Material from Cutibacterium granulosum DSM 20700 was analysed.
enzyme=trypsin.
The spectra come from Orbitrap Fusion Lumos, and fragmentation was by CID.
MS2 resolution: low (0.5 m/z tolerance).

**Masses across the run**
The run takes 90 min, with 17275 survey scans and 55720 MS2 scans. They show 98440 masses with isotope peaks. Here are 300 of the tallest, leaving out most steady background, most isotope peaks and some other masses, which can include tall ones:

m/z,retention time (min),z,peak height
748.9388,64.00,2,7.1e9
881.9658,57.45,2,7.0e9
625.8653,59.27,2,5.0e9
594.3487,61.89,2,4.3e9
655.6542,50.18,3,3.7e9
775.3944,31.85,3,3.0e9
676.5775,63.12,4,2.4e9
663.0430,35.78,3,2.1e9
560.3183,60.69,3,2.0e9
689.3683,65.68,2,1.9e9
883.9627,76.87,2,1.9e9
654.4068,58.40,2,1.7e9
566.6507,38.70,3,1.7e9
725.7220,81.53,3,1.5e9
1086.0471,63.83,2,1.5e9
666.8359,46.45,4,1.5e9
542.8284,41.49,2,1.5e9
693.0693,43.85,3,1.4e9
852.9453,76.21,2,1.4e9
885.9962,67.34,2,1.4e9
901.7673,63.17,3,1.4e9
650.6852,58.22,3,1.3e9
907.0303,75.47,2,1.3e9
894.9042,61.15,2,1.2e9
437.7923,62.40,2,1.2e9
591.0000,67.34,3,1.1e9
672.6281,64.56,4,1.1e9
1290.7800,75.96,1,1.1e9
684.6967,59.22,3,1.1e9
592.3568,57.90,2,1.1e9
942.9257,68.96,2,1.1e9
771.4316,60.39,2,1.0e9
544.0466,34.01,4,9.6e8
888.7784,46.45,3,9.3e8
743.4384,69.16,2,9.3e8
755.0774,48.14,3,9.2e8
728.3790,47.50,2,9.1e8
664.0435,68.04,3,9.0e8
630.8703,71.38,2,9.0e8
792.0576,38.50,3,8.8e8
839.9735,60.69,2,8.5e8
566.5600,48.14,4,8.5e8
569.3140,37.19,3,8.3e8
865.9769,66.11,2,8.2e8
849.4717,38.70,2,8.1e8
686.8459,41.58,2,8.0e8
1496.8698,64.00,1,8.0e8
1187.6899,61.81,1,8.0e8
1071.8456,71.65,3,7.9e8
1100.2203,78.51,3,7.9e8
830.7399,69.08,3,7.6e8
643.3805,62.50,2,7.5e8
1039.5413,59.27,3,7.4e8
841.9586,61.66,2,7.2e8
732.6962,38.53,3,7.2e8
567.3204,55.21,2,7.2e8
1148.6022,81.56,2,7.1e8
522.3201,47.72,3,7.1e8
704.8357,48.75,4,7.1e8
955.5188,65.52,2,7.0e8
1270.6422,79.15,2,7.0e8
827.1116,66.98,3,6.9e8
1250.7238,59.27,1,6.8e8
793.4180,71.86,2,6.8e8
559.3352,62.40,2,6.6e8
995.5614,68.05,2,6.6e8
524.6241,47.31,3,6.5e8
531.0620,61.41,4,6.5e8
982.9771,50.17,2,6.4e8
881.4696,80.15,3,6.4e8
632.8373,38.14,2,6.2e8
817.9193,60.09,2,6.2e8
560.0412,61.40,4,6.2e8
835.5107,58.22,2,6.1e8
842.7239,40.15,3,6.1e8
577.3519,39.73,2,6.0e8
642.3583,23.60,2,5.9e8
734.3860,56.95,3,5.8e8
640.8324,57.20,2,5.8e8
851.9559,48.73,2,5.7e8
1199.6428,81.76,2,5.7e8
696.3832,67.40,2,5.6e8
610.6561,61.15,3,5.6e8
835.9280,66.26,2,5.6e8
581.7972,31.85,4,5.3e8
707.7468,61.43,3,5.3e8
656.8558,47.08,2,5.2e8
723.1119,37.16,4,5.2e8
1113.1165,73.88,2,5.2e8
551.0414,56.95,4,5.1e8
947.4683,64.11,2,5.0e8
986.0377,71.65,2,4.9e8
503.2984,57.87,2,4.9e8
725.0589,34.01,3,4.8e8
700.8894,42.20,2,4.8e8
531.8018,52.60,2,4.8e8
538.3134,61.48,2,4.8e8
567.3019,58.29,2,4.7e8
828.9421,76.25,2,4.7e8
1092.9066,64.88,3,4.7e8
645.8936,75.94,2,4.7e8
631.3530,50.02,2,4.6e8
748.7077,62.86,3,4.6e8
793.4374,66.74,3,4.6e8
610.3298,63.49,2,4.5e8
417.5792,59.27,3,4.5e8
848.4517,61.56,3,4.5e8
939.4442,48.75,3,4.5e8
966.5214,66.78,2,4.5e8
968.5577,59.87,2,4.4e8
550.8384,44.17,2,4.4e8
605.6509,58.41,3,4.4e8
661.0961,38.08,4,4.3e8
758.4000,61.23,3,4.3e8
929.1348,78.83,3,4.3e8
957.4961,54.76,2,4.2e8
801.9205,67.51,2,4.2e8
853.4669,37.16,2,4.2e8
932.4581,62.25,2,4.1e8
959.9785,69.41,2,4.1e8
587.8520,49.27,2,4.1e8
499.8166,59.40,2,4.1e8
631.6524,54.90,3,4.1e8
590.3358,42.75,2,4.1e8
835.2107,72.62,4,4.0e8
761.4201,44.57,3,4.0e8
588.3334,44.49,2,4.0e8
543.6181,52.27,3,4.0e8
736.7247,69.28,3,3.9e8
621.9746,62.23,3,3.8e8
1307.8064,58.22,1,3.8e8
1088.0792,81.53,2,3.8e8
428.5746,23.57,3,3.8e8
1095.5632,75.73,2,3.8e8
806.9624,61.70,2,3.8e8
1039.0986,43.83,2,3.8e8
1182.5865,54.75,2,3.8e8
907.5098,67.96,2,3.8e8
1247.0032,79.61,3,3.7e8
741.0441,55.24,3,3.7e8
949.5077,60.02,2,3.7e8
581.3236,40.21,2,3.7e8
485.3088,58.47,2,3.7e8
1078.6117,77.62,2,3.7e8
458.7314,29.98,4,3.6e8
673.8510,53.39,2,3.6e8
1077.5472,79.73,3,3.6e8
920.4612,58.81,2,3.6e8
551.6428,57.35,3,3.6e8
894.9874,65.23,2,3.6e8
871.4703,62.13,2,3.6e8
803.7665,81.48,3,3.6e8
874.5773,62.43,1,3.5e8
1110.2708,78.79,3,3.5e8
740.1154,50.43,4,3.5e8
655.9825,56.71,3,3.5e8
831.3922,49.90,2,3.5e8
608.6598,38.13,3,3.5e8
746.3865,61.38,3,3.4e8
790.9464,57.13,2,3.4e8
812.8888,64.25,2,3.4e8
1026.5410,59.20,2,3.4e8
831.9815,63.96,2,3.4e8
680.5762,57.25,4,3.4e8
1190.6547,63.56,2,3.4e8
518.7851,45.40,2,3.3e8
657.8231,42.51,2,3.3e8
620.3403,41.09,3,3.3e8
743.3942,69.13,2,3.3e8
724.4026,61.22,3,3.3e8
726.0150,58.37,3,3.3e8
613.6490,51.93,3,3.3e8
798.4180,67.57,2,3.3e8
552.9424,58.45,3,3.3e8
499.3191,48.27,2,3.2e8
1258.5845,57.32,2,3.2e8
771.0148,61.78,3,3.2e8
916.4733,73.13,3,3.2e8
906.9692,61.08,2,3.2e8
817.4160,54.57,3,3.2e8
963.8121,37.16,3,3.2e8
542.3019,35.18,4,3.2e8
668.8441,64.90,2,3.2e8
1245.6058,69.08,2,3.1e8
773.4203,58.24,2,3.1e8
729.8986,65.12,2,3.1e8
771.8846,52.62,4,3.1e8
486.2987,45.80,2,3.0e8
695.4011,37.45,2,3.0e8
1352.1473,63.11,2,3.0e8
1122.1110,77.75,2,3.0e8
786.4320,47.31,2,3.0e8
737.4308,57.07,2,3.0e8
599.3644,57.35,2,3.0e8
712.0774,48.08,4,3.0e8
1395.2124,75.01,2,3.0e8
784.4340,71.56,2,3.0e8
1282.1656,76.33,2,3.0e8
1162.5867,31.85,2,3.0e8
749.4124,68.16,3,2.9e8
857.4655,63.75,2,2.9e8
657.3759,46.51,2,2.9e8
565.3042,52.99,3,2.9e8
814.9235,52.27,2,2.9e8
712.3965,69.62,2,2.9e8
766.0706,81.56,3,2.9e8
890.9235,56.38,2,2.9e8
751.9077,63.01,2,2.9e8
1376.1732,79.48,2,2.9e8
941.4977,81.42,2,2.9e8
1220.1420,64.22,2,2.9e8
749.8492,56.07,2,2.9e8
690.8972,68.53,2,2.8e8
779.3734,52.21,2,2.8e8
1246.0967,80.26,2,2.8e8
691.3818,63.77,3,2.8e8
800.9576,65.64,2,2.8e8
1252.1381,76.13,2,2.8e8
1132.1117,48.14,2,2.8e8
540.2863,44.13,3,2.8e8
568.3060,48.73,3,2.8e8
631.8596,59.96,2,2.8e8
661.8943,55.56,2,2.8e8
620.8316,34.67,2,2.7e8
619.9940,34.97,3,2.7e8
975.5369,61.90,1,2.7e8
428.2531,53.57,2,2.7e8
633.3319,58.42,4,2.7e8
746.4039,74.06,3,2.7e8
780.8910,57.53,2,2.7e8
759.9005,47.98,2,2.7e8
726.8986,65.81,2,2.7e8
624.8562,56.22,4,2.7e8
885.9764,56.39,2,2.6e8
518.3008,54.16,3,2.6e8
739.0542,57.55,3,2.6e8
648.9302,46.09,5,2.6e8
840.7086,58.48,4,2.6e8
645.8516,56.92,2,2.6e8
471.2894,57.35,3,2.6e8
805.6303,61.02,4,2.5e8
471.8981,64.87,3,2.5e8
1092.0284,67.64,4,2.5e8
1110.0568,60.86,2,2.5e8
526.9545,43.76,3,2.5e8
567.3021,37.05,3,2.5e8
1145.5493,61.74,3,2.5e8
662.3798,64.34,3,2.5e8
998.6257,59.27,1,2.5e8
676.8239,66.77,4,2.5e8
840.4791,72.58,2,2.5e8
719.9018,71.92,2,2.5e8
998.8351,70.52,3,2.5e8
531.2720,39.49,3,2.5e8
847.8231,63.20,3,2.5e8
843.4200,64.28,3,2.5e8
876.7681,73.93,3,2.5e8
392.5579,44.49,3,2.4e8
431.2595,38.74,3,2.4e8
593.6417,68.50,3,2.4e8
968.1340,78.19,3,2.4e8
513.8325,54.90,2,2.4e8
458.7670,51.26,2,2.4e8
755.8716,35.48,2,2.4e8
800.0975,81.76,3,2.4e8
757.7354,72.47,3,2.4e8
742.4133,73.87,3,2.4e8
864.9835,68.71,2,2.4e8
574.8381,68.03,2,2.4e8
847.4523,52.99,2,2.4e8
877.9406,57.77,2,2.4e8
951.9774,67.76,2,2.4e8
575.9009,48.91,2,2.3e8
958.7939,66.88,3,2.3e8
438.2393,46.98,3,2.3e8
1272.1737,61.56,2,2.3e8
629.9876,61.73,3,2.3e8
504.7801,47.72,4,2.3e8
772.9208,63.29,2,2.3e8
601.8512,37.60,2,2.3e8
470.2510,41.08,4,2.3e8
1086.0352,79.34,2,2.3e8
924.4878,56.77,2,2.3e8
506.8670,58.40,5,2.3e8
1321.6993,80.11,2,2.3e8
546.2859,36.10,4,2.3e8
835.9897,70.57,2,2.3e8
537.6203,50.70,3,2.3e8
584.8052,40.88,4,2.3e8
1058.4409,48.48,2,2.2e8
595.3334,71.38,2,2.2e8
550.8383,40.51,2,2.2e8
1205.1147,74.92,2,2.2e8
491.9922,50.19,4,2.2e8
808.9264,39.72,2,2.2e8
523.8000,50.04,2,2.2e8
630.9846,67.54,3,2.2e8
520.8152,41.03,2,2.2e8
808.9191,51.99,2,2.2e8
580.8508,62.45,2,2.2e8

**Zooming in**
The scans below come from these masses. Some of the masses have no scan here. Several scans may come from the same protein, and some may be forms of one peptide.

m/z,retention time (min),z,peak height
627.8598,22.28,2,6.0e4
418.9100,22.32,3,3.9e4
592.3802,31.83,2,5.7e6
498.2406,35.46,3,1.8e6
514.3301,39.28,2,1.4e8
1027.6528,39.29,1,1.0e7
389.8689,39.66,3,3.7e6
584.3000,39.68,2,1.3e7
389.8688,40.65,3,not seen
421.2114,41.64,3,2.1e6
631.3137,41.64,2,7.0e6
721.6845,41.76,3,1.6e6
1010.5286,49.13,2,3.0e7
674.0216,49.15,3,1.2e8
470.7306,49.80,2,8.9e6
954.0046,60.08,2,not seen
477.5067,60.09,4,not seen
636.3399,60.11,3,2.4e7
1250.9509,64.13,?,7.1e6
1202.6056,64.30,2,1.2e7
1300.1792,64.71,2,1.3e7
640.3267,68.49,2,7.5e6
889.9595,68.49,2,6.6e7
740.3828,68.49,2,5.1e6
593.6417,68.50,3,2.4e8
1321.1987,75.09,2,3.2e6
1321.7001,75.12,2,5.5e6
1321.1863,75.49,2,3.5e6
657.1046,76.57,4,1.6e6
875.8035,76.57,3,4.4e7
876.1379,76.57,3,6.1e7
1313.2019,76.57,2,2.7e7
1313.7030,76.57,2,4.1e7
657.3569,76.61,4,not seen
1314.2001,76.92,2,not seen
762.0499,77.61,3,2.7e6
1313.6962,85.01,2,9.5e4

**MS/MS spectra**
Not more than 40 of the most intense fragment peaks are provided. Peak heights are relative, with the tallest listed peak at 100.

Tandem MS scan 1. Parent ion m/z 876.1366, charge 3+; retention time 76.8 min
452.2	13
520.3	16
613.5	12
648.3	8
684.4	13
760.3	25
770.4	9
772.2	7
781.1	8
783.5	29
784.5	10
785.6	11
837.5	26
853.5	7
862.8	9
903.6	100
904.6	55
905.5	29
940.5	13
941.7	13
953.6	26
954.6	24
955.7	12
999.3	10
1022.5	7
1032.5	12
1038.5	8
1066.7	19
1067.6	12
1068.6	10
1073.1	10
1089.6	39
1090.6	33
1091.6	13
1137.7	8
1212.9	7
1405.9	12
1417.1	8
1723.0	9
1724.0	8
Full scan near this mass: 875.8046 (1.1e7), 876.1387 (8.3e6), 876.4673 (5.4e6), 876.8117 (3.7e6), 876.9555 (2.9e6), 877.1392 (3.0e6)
Plausible peptides: {"LVDVGEAVGIIAAQSIGEPGTQLTMR selected as M+1": "weak", "LVDVGEAVGIIAAQ[+0.9840]SIGEPGTQLTMR": "very weak"}
From: DNA-directed RNA polymerase subunit beta' (rpoC, A0A9X5LVD1)
Fragment matches (best match):
452.2 y8(2+)
520.3 y4
613.5 b6
648.3 y5
684.4 b7
772.2 y15-17(2+)
783.5 b8
784.5 b8 13C
903.6 y8
904.6 y8 13C
953.6 b10
1032.5 y9
1038.5 a11
1066.7 b11
1067.6 b11 13C
1089.6 y10
1090.6 y10 13C
1137.7 b12
1723.0 b18
1724.0 b18 13C

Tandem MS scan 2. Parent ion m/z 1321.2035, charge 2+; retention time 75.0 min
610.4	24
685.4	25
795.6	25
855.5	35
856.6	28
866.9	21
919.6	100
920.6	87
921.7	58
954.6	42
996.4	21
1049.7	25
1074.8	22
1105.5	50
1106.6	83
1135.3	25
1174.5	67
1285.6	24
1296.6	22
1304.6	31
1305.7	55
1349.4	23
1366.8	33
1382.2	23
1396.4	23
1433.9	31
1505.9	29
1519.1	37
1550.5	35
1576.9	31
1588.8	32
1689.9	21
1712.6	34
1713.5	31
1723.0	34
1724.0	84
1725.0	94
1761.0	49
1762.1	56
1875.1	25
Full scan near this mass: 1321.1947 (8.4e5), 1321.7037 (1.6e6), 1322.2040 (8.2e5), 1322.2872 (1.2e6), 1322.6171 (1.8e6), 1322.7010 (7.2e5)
Plausible peptides: {"LVDVGEAVGIIAAQSIGEPGTQLTM[+15.9949]R": "weak"}
From: DNA-directed RNA polymerase subunit beta' (rpoC, A0A9X5LVD1), if the peptide is right
Fragment matches:
919.6 y8
1105.5 y10
1305.7 y12
1433.9 y13
1576.9 b17-17
1723.0 b18

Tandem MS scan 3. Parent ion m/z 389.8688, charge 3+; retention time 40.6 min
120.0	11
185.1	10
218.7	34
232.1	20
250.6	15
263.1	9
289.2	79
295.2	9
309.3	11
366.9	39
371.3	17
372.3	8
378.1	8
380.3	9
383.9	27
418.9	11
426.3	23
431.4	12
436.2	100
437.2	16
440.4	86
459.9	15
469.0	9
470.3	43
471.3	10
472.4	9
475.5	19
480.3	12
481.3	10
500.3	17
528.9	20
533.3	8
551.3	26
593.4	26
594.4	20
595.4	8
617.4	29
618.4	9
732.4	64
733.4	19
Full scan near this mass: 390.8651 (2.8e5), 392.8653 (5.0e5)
Plausible peptides: {"ARLEFDFGGR": "very strong"}
From: DNA-directed RNA polymerase subunit beta' (rpoC, A0A9X5LVD1)
Fragment matches:
120.0 immonium F
218.7 y4(2+)
232.1 y2
289.2 y3
309.3 b5(2+)
366.9 b6(2+)
383.9 precursor-18(3+)
431.4 b7-18(2+)
436.2 y4
437.2 y4 13C
440.4 b7(2+)
459.9 b8-18(2+)
469.0 b8(2+)
470.3 b4
471.3 b4 13C
533.3 y5-18
551.3 y5
617.4 b5
618.4 b5 13C
732.4 b6
733.4 b6 13C

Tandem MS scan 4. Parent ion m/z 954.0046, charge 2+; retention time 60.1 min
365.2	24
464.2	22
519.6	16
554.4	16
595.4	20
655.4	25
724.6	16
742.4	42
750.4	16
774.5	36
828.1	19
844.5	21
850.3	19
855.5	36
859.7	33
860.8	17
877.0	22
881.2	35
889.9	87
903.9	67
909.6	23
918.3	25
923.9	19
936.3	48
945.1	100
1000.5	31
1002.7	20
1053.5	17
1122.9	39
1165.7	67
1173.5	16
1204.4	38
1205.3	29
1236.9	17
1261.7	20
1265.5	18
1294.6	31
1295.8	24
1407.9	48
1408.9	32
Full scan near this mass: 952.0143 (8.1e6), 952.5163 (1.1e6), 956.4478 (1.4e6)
Plausible peptides: {"EGLTVLEYFISTHGGRK": "very strong"}
From: DNA-directed RNA polymerase subunit beta' (rpoC, A0A9X5LVD1)
Fragment matches:
554.4 y5
595.4 b6-18
655.4 y6
724.6 b7-18 or y7-18
742.4 y7 or b7
774.5 b14(2+)
855.5 y8
881.2 b16(2+)
889.9 y16(2+)
945.1 precursor-18(2+)
1002.7 y9
1165.7 y10
1294.6 y11
1295.8 y11 13C
1407.9 y12
1408.9 y12 13C

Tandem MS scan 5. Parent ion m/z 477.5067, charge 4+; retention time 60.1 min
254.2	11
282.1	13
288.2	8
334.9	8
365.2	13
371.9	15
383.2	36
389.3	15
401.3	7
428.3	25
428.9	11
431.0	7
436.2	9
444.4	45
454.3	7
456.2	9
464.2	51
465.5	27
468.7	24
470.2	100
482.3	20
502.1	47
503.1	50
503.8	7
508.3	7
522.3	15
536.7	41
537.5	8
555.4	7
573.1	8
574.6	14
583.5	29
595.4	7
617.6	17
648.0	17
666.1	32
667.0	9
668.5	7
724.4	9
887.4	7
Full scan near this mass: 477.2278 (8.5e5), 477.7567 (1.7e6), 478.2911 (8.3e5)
Plausible peptides: {"EGLTVLEYFISTHGGRK": "very strong"}
From: DNA-directed RNA polymerase subunit beta' (rpoC, A0A9X5LVD1)
Fragment matches:
282.1 b3-18
334.9 y9(3+)
371.9 y7(2+) or b7(2+)
383.2 b4-18
389.3 y10(3+)
401.3 b4
428.3 y8(2+)
444.4 b8-18(2+)
470.2 y12(3+)
482.3 b5-18
502.1 y9(2+)
503.1 y13(3+)
536.7 y14(3+)
583.5 y10(2+) or b10(2+)
595.4 b6-18
648.0 y11(2+)
668.5 b12-18(2+)
724.4 b7-18 or y7-18
887.4 b8-18

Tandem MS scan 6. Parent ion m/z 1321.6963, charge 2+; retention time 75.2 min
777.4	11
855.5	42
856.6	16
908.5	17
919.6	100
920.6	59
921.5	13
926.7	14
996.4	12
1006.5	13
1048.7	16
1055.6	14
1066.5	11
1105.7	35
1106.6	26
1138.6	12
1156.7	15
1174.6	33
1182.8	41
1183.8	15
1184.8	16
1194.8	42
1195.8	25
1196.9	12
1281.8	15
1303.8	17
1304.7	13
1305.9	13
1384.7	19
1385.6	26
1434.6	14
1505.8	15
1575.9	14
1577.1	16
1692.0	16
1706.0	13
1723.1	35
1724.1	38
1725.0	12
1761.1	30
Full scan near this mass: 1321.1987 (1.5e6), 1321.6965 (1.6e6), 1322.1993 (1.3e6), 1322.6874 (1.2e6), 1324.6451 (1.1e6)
Plausible peptides: {"LVDVGEAVGIIAAQ[+0.9840]SIGEPGTQLTM[+15.9949]R": "moderate"}
From: DNA-directed RNA polymerase subunit beta' (rpoC, A0A9X5LVD1), if the peptide is right
Fragment matches:
919.6 y8
920.6 y8 13C
1048.7 y9
1105.7 y10
1106.6 y10 13C
1505.8 y14
1577.1 b17-18 or y15
1706.0 b18-18

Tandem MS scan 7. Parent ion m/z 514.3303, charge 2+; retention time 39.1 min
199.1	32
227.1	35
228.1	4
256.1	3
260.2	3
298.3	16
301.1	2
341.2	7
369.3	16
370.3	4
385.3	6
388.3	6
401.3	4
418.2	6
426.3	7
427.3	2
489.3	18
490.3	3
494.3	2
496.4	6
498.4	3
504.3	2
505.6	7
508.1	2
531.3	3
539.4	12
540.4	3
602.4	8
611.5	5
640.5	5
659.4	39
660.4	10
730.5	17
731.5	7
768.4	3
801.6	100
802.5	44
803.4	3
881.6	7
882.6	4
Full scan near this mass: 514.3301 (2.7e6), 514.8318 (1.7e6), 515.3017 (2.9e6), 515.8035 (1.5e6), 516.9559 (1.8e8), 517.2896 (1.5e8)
Plausible peptides: {"LIAAGITQIK": "very strong"}
From: DNA-directed RNA polymerase subunit beta' (rpoC, A0A9X5LVD1)
Fragment matches:
199.1 a2
227.1 b2
260.2 y2
298.3 b3
341.2 a4
369.3 b4
388.3 y3
401.3 y8(2+)
426.3 b5
427.3 b5 13C
489.3 y4
490.3 y4 13C
539.4 b6
540.4 b6 13C
602.4 y5
640.5 b7
659.4 y6
660.4 y6 13C
730.5 y7
731.5 y7 13C
768.4 b8
801.6 y8
802.5 y8 13C
881.6 b9
882.6 b9 13C

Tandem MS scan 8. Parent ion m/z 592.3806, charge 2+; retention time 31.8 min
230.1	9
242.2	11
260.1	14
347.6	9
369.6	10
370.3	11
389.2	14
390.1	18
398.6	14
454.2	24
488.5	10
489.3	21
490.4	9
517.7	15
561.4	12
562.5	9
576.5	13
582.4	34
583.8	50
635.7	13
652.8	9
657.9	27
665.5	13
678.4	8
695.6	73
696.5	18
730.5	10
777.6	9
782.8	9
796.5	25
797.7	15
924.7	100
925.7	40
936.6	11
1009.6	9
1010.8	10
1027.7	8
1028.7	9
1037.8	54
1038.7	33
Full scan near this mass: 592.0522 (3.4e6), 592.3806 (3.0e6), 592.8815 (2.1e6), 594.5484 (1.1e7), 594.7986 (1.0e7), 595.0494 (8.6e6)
Compared with scan 7, this peptide measures about 156.10 Da heavier. Recurring here: scan 7's y2, y4 and y7. Shifted by that mass: that scan's b3 to 454.2 (b4 here), b5 to 582.4 (b6 here), b6 to 695.6 (b7 here), b7 to 796.5 (b8 here), b8 to 924.7 (b9 here).
Plausible peptides: {"RLIAAGITQIK": "very strong"}
From: DNA-directed RNA polymerase subunit beta' (rpoC, A0A9X5LVD1)
Fragment matches:
242.2 a2 or y2-18
260.1 y2
370.3 y3-18
454.2 b4
489.3 y4
490.4 y4 13C
582.4 b6
583.8 precursor-18(2+)
678.4 b7-17
695.6 b7
696.5 b7 13C
730.5 y7
796.5 b8
797.7 b8 13C
924.7 b9
925.7 b9 13C
1009.6 y10-18 or a10
1027.7 y10
1037.8 b10
1038.7 b10 13C

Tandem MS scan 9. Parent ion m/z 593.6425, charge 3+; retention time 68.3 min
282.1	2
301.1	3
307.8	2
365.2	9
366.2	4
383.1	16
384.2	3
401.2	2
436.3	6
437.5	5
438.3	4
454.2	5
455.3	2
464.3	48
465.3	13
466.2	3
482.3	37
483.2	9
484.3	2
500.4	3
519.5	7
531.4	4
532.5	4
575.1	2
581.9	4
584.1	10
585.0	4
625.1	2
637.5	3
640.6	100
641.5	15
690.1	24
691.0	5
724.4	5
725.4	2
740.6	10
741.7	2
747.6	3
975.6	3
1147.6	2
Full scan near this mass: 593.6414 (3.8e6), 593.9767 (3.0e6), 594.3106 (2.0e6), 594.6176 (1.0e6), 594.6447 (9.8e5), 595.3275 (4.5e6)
Plausible peptides: {"EGLTVLEYFISTHGGR": "strong"}
From: DNA-directed RNA polymerase subunit beta' (rpoC, A0A9X5LVD1)
Fragment matches:
383.1 b4-18
384.2 b4-18 13C
401.2 b4
482.3 b5-18
483.2 b5-18 13C
500.4 b5
519.5 y9(2+)
584.1 y10(2+)
640.6 y11(2+)
690.1 y12(2+)
724.4 b7-18
725.4 b7-18 13C
740.6 y13(2+)

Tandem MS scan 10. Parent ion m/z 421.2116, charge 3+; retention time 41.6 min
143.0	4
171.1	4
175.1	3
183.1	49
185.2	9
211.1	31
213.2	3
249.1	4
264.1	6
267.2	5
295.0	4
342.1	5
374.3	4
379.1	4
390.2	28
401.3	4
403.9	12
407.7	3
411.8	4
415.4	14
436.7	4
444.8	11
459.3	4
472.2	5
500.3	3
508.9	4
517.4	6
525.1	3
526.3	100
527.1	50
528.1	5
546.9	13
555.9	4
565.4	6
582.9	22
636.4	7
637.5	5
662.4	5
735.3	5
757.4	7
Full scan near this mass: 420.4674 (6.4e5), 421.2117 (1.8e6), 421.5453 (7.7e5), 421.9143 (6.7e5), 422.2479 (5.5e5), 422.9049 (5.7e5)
Plausible peptides: {"PIYMMVHSGAR": "very strong"}
From: DNA-directed RNA polymerase subunit beta' (rpoC, A0A9X5LVD1)
Fragment matches:
175.1 y1
183.1 a2
211.1 b2
264.1 y5(2+)
374.3 b3
379.1 y7(2+)
390.2 y4
415.4 precursor-18(3+)
444.8 y8(2+)
508.9 b9(2+)
526.3 y9(2+)
582.9 y10(2+)
636.4 b5
735.3 b6
757.4 y7

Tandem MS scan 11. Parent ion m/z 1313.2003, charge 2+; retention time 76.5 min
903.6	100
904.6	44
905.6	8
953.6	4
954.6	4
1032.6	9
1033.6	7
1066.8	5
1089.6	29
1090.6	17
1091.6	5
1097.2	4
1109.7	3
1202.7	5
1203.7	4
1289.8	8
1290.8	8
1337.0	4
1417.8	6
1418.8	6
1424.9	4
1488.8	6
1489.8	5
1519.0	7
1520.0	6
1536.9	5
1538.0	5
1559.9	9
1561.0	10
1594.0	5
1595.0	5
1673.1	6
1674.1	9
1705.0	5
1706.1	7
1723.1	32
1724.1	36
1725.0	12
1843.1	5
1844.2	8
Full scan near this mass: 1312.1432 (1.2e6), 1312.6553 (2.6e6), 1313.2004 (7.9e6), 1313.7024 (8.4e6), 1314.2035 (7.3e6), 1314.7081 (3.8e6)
Plausible peptides: {"LVDVGEAVGIIAAQSIGEPGTQLTMR": "strong"}
From: DNA-directed RNA polymerase subunit beta' (rpoC, A0A9X5LVD1)
Fragment matches:
903.6 y8
904.6 y8 13C
953.6 b10
1032.6 y9
1033.6 y9 13C
1066.8 b11
1089.6 y10
1090.6 y10 13C
1109.7 a12
1202.7 y11
1203.7 y11 13C
1289.8 y12
1290.8 y12 13C
1337.0 b14
1417.8 y13
1418.8 y13 13C
1488.8 y14
1489.8 y14 13C
1519.0 b16-18
1536.9 b16
1538.0 b16 13C
1559.9 y15
1561.0 y15 13C
1594.0 b17
1595.0 b17 13C
1673.1 y16
1705.0 b18-18
1706.1 b18-17
1723.1 b18
1724.1 b18 13C
1843.1 y18

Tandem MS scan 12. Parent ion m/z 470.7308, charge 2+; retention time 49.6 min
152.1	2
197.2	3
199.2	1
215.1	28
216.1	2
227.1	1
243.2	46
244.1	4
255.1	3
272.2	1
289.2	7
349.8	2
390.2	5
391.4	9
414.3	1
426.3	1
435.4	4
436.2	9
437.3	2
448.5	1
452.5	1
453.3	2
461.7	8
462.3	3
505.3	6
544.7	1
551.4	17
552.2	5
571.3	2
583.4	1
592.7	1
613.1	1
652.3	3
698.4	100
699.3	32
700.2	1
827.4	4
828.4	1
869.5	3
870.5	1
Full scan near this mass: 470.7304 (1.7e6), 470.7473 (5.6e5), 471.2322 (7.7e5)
Against scan 3, the neutral mass is about 227.14 Da lighter. Shared peaks include that scan's y3, y4 and y5. Moved by the same mass: scan 3's b4 to 243.2 (b2 here), b5 to 390.2 (b3 here), b6 to 505.3 (b4 here).
Plausible peptides: {"LEFDFGGR": "very strong"}
From: DNA-directed RNA polymerase subunit beta' (rpoC, A0A9X5LVD1)
Fragment matches:
215.1 a2 or y2-17
243.2 b2
289.2 y3
349.8 y6(2+)
390.2 b3
436.2 y4
437.3 y4 13C
505.3 b4
551.4 y5
552.2 y5 13C
652.3 b5
698.4 y6
699.3 y6 13C
827.4 y7
828.4 y7 13C

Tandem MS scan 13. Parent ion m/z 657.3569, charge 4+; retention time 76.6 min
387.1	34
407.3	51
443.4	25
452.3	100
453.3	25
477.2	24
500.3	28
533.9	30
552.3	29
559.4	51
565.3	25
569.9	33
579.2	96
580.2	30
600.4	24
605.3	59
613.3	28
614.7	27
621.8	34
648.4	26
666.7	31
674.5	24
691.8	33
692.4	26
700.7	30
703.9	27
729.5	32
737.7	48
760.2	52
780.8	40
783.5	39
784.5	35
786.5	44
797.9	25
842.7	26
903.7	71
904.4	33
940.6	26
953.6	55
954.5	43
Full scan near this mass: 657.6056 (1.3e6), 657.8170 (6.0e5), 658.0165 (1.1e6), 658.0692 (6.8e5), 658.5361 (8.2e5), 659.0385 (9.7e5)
Plausible peptides: {"LVDVGEAVGIIAAQSIGEPGTQLTMR selected as M+1": "strong"}
From: DNA-directed RNA polymerase subunit beta' (rpoC, A0A9X5LVD1)
Fragment matches:
407.3 y3
533.9 b11(2+)
605.3 b13(2+)
613.3 b6
648.4 y5
760.2 b16-18(2+)
780.8 y15(2+)
783.5 b8
797.9 b17(2+)
903.7 y8
953.6 b10

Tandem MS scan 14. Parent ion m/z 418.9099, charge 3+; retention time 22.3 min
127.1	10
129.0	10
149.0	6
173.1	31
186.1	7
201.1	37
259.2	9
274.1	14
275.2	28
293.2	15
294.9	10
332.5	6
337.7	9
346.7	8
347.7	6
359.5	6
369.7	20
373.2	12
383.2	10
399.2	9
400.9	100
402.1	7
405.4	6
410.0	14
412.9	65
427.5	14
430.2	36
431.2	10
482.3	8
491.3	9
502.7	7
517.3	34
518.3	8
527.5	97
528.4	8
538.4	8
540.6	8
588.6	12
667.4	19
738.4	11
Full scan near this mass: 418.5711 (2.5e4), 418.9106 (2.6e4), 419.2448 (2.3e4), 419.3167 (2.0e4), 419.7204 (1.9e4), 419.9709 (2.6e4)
Plausible peptides: {"GKAPIAEASGVVR": "very strong"}
From: DNA-directed RNA polymerase subunit beta' (rpoC, A0A9X5LVD1)
Fragment matches:
129.0 b3(2+)
186.1 b2
259.2 y5(2+)
274.1 y2
294.9 y6(2+)
359.5 y7(2+)
369.7 b8(2+)
373.2 y3
430.2 y4
431.2 y4 13C
482.3 b11-18(2+)
517.3 y5
518.3 y5 13C
538.4 b6
667.4 b7
738.4 b8

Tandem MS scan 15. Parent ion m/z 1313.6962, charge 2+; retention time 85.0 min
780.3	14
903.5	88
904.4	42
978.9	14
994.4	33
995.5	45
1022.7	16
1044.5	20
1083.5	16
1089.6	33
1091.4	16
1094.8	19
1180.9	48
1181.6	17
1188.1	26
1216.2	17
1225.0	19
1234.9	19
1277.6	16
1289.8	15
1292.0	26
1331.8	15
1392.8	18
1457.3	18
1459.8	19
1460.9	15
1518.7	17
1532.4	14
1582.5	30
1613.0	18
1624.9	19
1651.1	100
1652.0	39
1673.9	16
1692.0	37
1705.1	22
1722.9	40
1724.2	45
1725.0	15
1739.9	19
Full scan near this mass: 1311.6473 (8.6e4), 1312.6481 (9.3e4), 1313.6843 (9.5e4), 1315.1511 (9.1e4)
Plausible peptides: no reliable match

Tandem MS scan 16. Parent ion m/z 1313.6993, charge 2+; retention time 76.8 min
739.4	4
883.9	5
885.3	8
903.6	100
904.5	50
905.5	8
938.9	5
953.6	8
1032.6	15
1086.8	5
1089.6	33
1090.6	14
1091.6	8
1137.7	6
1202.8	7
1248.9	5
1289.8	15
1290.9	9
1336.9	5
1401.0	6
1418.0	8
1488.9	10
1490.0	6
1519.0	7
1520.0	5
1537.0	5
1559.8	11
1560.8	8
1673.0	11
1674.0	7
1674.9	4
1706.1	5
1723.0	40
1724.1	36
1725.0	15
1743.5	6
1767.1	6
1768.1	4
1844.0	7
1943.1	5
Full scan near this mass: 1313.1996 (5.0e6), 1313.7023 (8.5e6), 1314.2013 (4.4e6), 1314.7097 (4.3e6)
Plausible peptides: {"LVDVGEAVGIIAAQSIGEPGTQLTMR selected as M+1": "strong"}
From: DNA-directed RNA polymerase subunit beta' (rpoC, A0A9X5LVD1)
Fragment matches:
903.6 y8
904.5 y8 13C
953.6 b10
1032.6 y9
1089.6 y10
1090.6 y10 13C
1137.7 b12
1202.8 y11
1289.8 y12
1290.9 y12 13C
1336.9 b14
1418.0 y13
1488.9 y14
1490.0 y14 13C
1519.0 b16-18
1537.0 b16
1559.8 y15
1560.8 y15 13C
1673.0 y16
1674.0 y16 13C
1706.1 b18-17
1723.0 b18
1724.1 b18 13C

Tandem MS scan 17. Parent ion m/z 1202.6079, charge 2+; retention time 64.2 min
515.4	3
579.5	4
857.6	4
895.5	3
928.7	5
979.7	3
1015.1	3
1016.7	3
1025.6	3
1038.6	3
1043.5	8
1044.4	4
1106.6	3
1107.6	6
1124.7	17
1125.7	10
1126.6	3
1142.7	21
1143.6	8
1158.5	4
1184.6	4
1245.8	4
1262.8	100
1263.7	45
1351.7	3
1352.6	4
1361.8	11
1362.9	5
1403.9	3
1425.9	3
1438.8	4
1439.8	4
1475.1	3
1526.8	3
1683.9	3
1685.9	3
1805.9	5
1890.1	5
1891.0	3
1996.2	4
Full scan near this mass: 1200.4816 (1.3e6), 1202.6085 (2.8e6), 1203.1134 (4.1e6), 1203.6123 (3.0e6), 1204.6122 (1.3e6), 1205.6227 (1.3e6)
Plausible peptides: {"TIAVDDGSGNLVPADGLETAVYAR": "strong"}
From: DNA-directed RNA polymerase subunit beta' (rpoC, A0A9X5LVD1)
Fragment matches:
579.5 y5
895.5 y18(2+)
979.7 y9
1025.6 b11-18
1043.5 b11
1044.4 b11 13C
1124.7 b12-18
1142.7 b12
1143.6 b12 13C
1245.8 y12-17
1262.8 y12
1263.7 y12 13C
1361.8 y13
1362.9 y13 13C
1425.9 b15
1996.2 b21

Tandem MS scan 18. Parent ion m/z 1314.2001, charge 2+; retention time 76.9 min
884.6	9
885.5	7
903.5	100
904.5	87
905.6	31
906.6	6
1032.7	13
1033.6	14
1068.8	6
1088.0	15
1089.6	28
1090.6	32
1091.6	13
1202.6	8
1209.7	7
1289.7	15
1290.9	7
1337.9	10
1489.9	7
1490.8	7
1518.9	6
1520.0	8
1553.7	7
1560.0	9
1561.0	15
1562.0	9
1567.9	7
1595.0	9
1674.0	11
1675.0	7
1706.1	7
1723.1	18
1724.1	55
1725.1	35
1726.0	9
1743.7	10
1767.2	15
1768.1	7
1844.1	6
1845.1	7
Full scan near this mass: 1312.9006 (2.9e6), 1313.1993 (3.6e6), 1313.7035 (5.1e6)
Plausible peptides: {"LVDVGEAVGIIAAQ[+0.9840]SIGEPGTQLTMR selected as M+1": "strong"}
From: DNA-directed RNA polymerase subunit beta' (rpoC, A0A9X5LVD1)
Fragment matches:
903.5 y8
1032.7 y9
1089.6 y10
1202.6 y11
1289.7 y12
1290.9 y12 13C
1337.9 b14
1489.9 y14
1490.8 y14 13C
1520.0 b16-18
1561.0 y15
1562.0 y15 13C
1595.0 b17
1674.0 y16
1675.0 y16 13C
1706.1 b18-18
1724.1 b18
1725.1 b18 13C
1844.1 y18
1845.1 y18 13C

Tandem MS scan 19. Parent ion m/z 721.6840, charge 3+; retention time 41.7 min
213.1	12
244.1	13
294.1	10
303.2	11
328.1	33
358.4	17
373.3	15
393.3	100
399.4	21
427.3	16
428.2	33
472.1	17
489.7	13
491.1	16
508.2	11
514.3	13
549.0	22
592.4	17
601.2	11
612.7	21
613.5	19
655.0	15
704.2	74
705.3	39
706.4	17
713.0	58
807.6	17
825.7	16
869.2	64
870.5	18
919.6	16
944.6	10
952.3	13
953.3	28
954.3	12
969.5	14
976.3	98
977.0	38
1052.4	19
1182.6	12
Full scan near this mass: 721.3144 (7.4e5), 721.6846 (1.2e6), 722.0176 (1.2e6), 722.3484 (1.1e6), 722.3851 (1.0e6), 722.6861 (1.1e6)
Plausible peptides: {"LVDVSQDVIVRDDDC[+57.0215]GTTR": "strong"}
From: DNA-directed RNA polymerase subunit beta' (rpoC, A0A9X5LVD1)
Fragment matches:
213.1 b2
328.1 b3
427.3 b4
508.2 y13(3+)
514.3 b5
612.7 b11(2+) or y16(3+)
704.2 y12(2+)
825.7 y14(2+)
869.2 y15(2+)
944.6 b17(2+)
969.5 b9
976.3 y17(2+)

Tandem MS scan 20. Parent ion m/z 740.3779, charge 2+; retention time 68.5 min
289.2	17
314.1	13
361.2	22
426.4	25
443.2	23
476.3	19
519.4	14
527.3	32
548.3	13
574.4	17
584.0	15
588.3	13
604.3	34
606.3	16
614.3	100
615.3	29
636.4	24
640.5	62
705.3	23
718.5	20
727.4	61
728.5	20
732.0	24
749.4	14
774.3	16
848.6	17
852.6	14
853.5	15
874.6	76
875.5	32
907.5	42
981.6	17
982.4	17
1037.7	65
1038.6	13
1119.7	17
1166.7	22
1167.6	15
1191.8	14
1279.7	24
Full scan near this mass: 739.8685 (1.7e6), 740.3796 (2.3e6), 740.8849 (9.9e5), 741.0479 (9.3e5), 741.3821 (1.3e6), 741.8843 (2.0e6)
Compared with scan 9, the neutral mass is about 299.16 Da lighter. The two peak together, so the shorter may have broken off the longer in the ion source. Shared peaks include scan 9's y9(2+), y10(2+) and y11(2+).
Plausible peptides: {"TVLEYFISTHGGR": "strong"}
From: DNA-directed RNA polymerase subunit beta' (rpoC, A0A9X5LVD1)
Fragment matches:
289.2 y3
314.1 b3
426.4 y4
443.2 b4
519.4 y9(2+)
527.3 y5
584.0 y10(2+)
588.3 b5-18
606.3 b5
614.3 y6
615.3 y6 13C
640.5 y11(2+)
727.4 y7
728.5 y7 13C
848.6 b7-18
874.6 y8
875.5 y8 13C
1037.7 y9
1038.6 y9 13C
1166.7 y10
1167.6 y10 13C
1191.8 b10
1279.7 y11

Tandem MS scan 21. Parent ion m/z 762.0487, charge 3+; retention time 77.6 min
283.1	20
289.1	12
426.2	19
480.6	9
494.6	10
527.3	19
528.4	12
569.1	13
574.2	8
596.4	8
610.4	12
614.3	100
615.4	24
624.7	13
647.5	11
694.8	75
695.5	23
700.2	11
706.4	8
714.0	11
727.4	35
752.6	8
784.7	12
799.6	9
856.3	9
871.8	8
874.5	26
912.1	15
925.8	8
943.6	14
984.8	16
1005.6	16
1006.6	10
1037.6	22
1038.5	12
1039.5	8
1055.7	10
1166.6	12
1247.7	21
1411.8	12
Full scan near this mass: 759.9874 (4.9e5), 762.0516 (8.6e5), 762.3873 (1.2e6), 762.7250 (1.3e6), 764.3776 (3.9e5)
Compared with scan 20, the neutral mass is about 804.38 Da heavier. Shared peaks include scan 20's y3, y4, y5, y6, y7, y8, y9 and y10. Shifted by that mass: scan 20's b4 to 1247.7 (b11 here).
Plausible peptides: {"SN[+0.9840]FREGLTVLEYFISTHGGR": "moderate"}
From: DNA-directed RNA polymerase subunit beta' (rpoC, A0A9X5LVD1), if the peptide is right
Fragment matches:
289.1 y3
426.2 y4
527.3 y5
596.4 y6-18
614.3 y6
615.4 y6 13C
624.7 b11(2+)
694.8 y18(3+)
727.4 y7
874.5 y8
1005.6 b9
1006.6 b9 13C
1037.6 y9
1038.5 y9 13C
1055.7 b19(2+)
1166.6 y10
1247.7 b11

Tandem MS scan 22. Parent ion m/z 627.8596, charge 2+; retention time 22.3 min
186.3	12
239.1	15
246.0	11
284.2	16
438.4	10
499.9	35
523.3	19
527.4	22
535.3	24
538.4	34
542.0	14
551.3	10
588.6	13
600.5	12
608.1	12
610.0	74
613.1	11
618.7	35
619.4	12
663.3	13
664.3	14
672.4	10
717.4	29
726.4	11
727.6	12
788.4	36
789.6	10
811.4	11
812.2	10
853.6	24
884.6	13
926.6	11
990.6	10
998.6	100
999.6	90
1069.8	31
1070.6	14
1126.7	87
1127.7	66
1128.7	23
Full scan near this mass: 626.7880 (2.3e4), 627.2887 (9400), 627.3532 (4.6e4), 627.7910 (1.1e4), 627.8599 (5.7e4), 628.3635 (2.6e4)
Plausible peptides: {"GKAPIAEASGVVR": "strong"}
From: DNA-directed RNA polymerase subunit beta' (rpoC, A0A9X5LVD1)
Fragment matches:
186.3 b2
499.9 y10(2+)
535.3 y11(2+)
538.4 b6
618.7 precursor-18(2+)
717.4 y7
788.4 y8
789.6 y8 13C
884.6 y9-17
998.6 y10
1069.8 y11
1070.6 y11 13C

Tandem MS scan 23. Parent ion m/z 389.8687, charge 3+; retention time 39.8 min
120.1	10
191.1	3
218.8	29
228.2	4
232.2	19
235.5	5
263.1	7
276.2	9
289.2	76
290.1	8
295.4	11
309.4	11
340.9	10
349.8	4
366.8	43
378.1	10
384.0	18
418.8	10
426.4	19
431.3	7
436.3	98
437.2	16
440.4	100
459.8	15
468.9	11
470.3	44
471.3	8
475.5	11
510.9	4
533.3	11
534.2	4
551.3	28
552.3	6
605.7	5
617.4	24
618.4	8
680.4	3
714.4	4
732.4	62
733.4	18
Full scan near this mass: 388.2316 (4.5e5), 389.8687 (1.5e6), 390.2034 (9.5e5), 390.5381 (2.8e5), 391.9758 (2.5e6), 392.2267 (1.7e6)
Same precursor as scan 3. Recurring here: scan 3's b6(2+), b7(2+), b8(2+), y2, y3, y4, y4(2+) and y5.
Plausible peptides: {"ARLEFDFGGR": "very strong"}
From: DNA-directed RNA polymerase subunit beta' (rpoC, A0A9X5LVD1)
Fragment matches:
120.1 immonium F
218.8 y4(2+)
228.2 b2
232.2 y2
276.2 y5(2+)
289.2 y3
309.4 b5(2+)
340.9 y6-18(2+)
349.8 y6(2+)
366.8 b6(2+)
384.0 precursor-18(3+)
431.3 b7-18(2+)
436.3 y4
437.2 y4 13C
440.4 b7(2+)
459.8 b8-18(2+)
468.9 b8(2+)
470.3 b4
471.3 b4 13C
533.3 y5-18
551.3 y5
552.3 y5 13C
617.4 b5
618.4 b5 13C
680.4 y6-18
714.4 b6-18
732.4 b6
733.4 b6 13C

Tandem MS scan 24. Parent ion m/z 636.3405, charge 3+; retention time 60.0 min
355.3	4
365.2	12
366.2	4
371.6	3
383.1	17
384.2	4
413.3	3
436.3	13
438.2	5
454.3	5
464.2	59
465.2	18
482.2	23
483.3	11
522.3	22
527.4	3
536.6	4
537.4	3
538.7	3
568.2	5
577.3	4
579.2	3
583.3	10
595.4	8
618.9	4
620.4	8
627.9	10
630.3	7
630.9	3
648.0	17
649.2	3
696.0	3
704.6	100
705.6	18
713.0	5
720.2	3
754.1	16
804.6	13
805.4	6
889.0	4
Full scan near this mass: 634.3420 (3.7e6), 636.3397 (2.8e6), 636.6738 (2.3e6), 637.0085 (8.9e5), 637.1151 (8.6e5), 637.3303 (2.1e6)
Relative to scan 9, this peptide measures about 128.09 Da heavier. Moved by the same mass, divided by the ion's charge: scan 9's y10(2+) to 648.0 (y11(2+) here), y11(2+) to 704.6 (y12(2+) here), y12(2+) to 754.1 (y13(2+) here), y13(2+) to 804.6 (y14(2+) here).
Plausible peptides: {"EGLTVLEYFISTHGGRK": "strong"}
From: DNA-directed RNA polymerase subunit beta' (rpoC, A0A9X5LVD1)
Fragment matches:
383.1 b4-18
384.2 b4-18 13C
464.2 y12-18(3+)
482.2 b5-18
583.3 y10(2+) or b10(2+)
595.4 b6-18
648.0 y11(2+)
704.6 y12(2+)
754.1 y13(2+)
804.6 y14(2+)

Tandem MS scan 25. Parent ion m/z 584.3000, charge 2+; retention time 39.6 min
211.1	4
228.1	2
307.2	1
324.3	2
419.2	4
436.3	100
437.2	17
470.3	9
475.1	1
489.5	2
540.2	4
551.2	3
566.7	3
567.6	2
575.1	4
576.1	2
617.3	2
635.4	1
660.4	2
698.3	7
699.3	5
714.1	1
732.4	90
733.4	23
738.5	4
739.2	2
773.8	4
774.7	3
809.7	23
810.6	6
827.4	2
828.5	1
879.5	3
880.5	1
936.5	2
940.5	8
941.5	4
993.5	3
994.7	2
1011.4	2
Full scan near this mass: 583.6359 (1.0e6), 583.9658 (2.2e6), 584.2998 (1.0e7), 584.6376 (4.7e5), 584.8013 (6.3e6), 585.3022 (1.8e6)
The same neutral mass as scan 3, in a different charge state. Recurring here: that scan's b4, b6, y4 and y5.
Plausible peptides: {"ARLEFDFGGR": "very strong"}
From: DNA-directed RNA polymerase subunit beta' (rpoC, A0A9X5LVD1)
Fragment matches:
211.1 b2-17
419.2 y4-17
436.3 y4
437.2 y4 13C
470.3 b4
551.2 y5
698.3 y6
732.4 b6
733.4 b6 13C
827.4 y7
828.5 y7 13C
879.5 b7
880.5 b7 13C
936.5 b8
940.5 y8
941.5 y8 13C
993.5 b9
994.7 b9 13C

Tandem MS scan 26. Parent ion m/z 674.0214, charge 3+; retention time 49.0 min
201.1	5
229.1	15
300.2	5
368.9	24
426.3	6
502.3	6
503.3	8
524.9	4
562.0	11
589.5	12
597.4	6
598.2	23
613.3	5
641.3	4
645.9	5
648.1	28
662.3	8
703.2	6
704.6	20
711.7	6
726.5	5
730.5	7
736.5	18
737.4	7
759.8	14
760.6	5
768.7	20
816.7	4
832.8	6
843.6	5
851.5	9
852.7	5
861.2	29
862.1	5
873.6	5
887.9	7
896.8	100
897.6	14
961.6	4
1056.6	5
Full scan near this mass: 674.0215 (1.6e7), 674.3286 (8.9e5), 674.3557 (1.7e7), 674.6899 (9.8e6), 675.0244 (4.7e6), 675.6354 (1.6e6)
Plausible peptides: {"VEAGQQLTAGTLDPHDVLR": "very strong"}
From: DNA-directed RNA polymerase subunit beta' (rpoC, A0A9X5LVD1)
Fragment matches:
201.1 a2
229.1 b2
300.2 b3
368.9 y6(2+)
502.3 y4
562.0 y10(2+)
597.4 y11(2+)
598.2 y17(3+)
613.3 b6
648.1 y12(2+)
704.6 y13(2+)
726.5 b7
736.5 y6
737.4 y6 13C
759.8 b15(2+) or y14-18(2+)
768.7 y14(2+)
832.8 y15(2+)
851.5 y7
852.7 y7 13C
861.2 y16(2+)
896.8 y17(2+)
1056.6 b11

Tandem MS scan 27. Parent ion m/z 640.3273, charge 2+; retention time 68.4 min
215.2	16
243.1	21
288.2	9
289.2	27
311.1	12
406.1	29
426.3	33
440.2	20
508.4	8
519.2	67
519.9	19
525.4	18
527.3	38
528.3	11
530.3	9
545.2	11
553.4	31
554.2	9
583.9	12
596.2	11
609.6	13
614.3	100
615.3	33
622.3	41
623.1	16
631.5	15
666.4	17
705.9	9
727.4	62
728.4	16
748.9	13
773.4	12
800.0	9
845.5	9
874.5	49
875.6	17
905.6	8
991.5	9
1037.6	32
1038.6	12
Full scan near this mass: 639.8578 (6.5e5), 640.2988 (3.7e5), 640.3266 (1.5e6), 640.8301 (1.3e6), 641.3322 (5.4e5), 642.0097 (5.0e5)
Compared with scan 20, this peptide measures about 200.10 Da lighter. The two peak together, so the shorter may have broken off the longer in the ion source. Recurring here: that scan's y4, y5, y6, y7, y8, y9, y9(2+) and y10(2+). Shifted by that mass: scan 20's b4 to 243.1 (b2 here), b5 to 406.1 (b3 here), b10 to 991.5 (b8 here).
Plausible peptides: {"LEYFISTHGGR": "very strong"}
From: DNA-directed RNA polymerase subunit beta' (rpoC, A0A9X5LVD1)
Fragment matches:
215.2 a2
243.1 b2
289.2 y3
406.1 b3
426.3 y4
519.2 y9(2+)
527.3 y5
528.3 y5 13C
553.4 b4
554.2 b4 13C
583.9 y10(2+)
614.3 y6
615.3 y6 13C
631.5 precursor-18(2+)
666.4 b5
727.4 y7
728.4 y7 13C
874.5 y8
875.6 y8 13C
991.5 b8
1037.6 y9
1038.6 y9 13C

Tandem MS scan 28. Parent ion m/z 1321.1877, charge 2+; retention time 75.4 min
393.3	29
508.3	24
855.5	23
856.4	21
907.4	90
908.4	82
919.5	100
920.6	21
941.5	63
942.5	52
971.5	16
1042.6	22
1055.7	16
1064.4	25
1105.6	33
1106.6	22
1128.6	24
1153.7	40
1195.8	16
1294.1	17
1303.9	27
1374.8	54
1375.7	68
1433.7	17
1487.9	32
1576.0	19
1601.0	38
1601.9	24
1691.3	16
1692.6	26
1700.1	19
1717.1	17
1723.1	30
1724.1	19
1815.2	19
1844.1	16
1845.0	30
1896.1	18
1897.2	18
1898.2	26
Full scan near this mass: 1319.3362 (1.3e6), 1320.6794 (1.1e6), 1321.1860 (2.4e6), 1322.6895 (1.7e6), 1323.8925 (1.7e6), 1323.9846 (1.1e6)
Plausible peptides: none found

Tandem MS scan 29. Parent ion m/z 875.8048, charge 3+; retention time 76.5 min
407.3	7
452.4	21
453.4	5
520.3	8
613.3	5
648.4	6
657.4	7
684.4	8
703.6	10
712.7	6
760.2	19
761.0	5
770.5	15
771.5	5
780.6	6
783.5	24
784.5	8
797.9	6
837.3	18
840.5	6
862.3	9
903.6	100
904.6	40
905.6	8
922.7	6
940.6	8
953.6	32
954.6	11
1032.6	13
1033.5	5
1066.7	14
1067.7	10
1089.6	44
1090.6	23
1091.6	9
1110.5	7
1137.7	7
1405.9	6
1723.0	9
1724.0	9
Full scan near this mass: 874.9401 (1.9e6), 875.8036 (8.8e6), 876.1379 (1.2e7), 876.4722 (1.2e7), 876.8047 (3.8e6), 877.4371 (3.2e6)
The same neutral mass as scan 11, in a different charge state and at about the same time. Shared peaks include scan 11's b10, b11, b18, y8, y9 and y10.
Plausible peptides: {"LVDVGEAVGIIAAQSIGEPGTQLTMR": "very strong"}
From: DNA-directed RNA polymerase subunit beta' (rpoC, A0A9X5LVD1)
Fragment matches:
407.3 y3
452.4 y8(2+)
520.3 y4
613.3 b6
648.4 y5
684.4 b7
703.6 b15-18(2+)
712.7 b15(2+)
760.2 b16-18(2+)
780.6 y15(2+)
783.5 b8
784.5 b8 13C
837.3 y16(2+)
840.5 b9
862.3 b18(2+)
903.6 y8
904.6 y8 13C
953.6 b10
954.6 b10 13C
1032.6 y9
1033.5 y9 13C
1066.7 b11
1067.7 b11 13C
1089.6 y10
1090.6 y10 13C
1137.7 b12
1405.9 b15-18
1723.0 b18
1724.0 b18 13C

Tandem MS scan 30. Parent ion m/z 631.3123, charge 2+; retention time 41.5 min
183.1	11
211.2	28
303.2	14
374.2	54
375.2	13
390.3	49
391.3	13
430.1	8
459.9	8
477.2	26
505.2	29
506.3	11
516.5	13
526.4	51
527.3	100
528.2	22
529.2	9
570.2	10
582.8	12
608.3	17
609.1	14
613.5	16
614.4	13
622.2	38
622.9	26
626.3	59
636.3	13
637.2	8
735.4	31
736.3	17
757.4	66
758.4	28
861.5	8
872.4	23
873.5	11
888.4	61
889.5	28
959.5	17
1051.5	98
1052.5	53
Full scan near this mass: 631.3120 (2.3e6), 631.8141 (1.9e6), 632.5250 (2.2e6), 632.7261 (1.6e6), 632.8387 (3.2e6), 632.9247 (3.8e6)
Same neutral mass as scan 10, in a different charge state and at about the same time. Shared peaks include scan 10's b2, b3, b5, b6, y4, y7, y9(2+) and y10(2+).
Plausible peptides: {"PIYMMVHSGAR": "very strong"}
From: DNA-directed RNA polymerase subunit beta' (rpoC, A0A9X5LVD1)
Fragment matches:
183.1 a2
211.2 b2
303.2 y3
374.2 b3
375.2 b3 13C
390.3 y4
391.3 y4 13C
477.2 a4
505.2 b4
506.3 b4 13C
526.4 y9(2+)
527.3 y5
528.2 y5 13C
582.8 y10(2+)
608.3 y6-18 or a5
622.2 precursor-18(2+)
626.3 y6
636.3 b5
735.4 b6
736.3 b6 13C
757.4 y7
758.4 y7 13C
872.4 b7
873.5 b7 13C
888.4 y8
889.5 y8 13C
959.5 b8
1051.5 y9
1052.5 y9 13C

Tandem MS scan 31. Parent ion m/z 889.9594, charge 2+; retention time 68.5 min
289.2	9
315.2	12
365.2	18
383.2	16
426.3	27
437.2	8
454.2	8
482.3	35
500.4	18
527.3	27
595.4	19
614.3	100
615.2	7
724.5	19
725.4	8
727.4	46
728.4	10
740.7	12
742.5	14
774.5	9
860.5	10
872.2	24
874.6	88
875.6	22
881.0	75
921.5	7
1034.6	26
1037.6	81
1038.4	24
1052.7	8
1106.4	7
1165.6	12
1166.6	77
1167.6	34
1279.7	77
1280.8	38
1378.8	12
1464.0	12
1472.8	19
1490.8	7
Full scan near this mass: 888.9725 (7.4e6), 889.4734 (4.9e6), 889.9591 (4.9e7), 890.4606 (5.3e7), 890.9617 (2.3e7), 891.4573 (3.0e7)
Relative to scan 4, this peptide measures about 128.09 Da lighter. The peaks in common include scan 4's b14(2+). Shifted by that mass: that scan's y5 to 426.3 (y4 here), y6 to 527.3 (y5 here), y8 to 727.4 (y7 here), y9 to 874.6 (y8 here), y10 to 1037.6 (y9 here).
Plausible peptides: {"EGLTVLEYFISTHGGR": "very strong"}
From: DNA-directed RNA polymerase subunit beta' (rpoC, A0A9X5LVD1)
Fragment matches:
289.2 y3
383.2 b4-18
426.3 y4
482.3 b5-18
500.4 b5
527.3 y5
595.4 b6-18
614.3 y6
615.2 y6 13C
724.5 b7-18
725.4 b7-18 13C
727.4 y7
728.4 y7 13C
740.7 y13(2+)
742.5 b7
774.5 b14(2+)
874.6 y8
875.6 y8 13C
881.0 precursor-18(2+)
1034.6 b9-18
1037.6 y9
1052.7 b9
1165.6 b10
1166.6 y10
1167.6 y10 13C
1279.7 y11
1280.8 y11 13C
1378.8 y12
1472.8 b13-18
1490.8 b13

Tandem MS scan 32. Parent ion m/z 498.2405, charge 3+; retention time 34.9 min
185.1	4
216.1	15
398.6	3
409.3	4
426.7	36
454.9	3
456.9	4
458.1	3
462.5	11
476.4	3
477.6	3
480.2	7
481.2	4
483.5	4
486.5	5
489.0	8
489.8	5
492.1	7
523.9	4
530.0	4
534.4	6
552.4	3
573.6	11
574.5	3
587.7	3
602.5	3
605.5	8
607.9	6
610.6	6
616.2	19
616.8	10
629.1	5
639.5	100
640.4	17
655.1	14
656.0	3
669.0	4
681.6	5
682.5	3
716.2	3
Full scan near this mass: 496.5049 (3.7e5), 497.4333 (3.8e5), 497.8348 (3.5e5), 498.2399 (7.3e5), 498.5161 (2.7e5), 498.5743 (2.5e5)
Plausible peptides: {"TNPIYMM[+15.9949]VHSGAR": "very weak", "TNPIYM[+15.9949]MVHSGAR": "very weak"}
From: DNA-directed RNA polymerase subunit beta' (rpoC, A0A9X5LVD1), if the peptide is right
Fragment matches (best match):
216.1 b2
426.7 y11(3+)
534.4 y9(2+)
552.4 b9(2+)
639.5 y11(2+)

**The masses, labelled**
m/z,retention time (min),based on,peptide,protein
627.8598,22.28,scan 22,GKAPIAEASGVVR,rpoC
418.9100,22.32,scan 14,GKAPIAEASGVVR,rpoC
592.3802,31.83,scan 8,RLIAAGITQIK,rpoC
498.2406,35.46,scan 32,TNPIYMM[+15.9949]VHSGAR (only a guess),"rpoC, if the peptide is right"
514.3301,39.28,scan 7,LIAAGITQIK,rpoC
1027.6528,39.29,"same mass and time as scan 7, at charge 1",LIAAGITQIK,rpoC
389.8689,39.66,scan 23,ARLEFDFGGR,rpoC
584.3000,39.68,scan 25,ARLEFDFGGR,rpoC
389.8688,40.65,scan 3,ARLEFDFGGR,rpoC
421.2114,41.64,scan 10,PIYMMVHSGAR,rpoC
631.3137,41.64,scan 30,PIYMMVHSGAR,rpoC
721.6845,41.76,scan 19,LVDVSQDVIVRDDDC[+57.0215]GTTR,rpoC
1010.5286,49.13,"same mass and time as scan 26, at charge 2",VEAGQQLTAGTLDPHDVLR,rpoC
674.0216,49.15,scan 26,VEAGQQLTAGTLDPHDVLR,rpoC
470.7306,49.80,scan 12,LEFDFGGR,rpoC
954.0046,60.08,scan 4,EGLTVLEYFISTHGGRK,rpoC
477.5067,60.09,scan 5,EGLTVLEYFISTHGGRK,rpoC
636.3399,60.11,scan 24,EGLTVLEYFISTHGGRK,rpoC
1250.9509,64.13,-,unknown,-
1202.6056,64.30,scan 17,TIAVDDGSGNLVPADGLETAVYAR,rpoC
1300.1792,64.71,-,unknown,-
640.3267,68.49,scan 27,LEYFISTHGGR,rpoC
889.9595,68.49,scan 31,EGLTVLEYFISTHGGR,rpoC
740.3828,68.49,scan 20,TVLEYFISTHGGR,rpoC
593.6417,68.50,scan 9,EGLTVLEYFISTHGGR,rpoC
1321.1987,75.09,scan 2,LVDVGEAVGIIAAQSIGEPGTQLTM[+15.9949]R (uncertain),"rpoC, if the peptide is right"
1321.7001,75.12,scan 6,LVDVGEAVGIIAAQ[+0.9840]SIGEPGTQLTM[+15.9949]R (uncertain),"rpoC, if the peptide is right"
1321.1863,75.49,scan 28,unknown,-
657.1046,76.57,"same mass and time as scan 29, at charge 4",LVDVGEAVGIIAAQSIGEPGTQLTMR,rpoC
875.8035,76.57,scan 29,LVDVGEAVGIIAAQSIGEPGTQLTMR,rpoC
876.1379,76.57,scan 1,LVDVGEAVGIIAAQSIGEPGTQLTMR selected as M+1 (uncertain),rpoC
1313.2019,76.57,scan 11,LVDVGEAVGIIAAQSIGEPGTQLTMR,rpoC
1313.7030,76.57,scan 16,LVDVGEAVGIIAAQSIGEPGTQLTMR selected as M+1,rpoC
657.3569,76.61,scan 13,LVDVGEAVGIIAAQSIGEPGTQLTMR selected as M+1,rpoC
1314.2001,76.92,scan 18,LVDVGEAVGIIAAQ[+0.9840]SIGEPGTQLTMR selected as M+1,rpoC
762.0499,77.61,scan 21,SN[+0.9840]FREGLTVLEYFISTHGGR (uncertain),"rpoC, if the peptide is right"
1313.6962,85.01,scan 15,unknown,-

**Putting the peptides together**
- Scans 1, 3, 4, 5, 7, 8, 9, 10, 11, 12, 13, 14, 16, 17, 18, 19, 20, 22, 23, 24, 25, 26, 27, 29, 30 and 31: 14 peptides of DNA-directed RNA polymerase subunit beta' (rpoC, A0A9X5LVD1). These scans cover residues 780-790, 824-840, 859-877, 882-905, 933-943, 970-995, 1025-1037, 1066-1075 and 1085-1103 of its 1293 residues. Scans 2, 6, 21 and 32 may belong here too.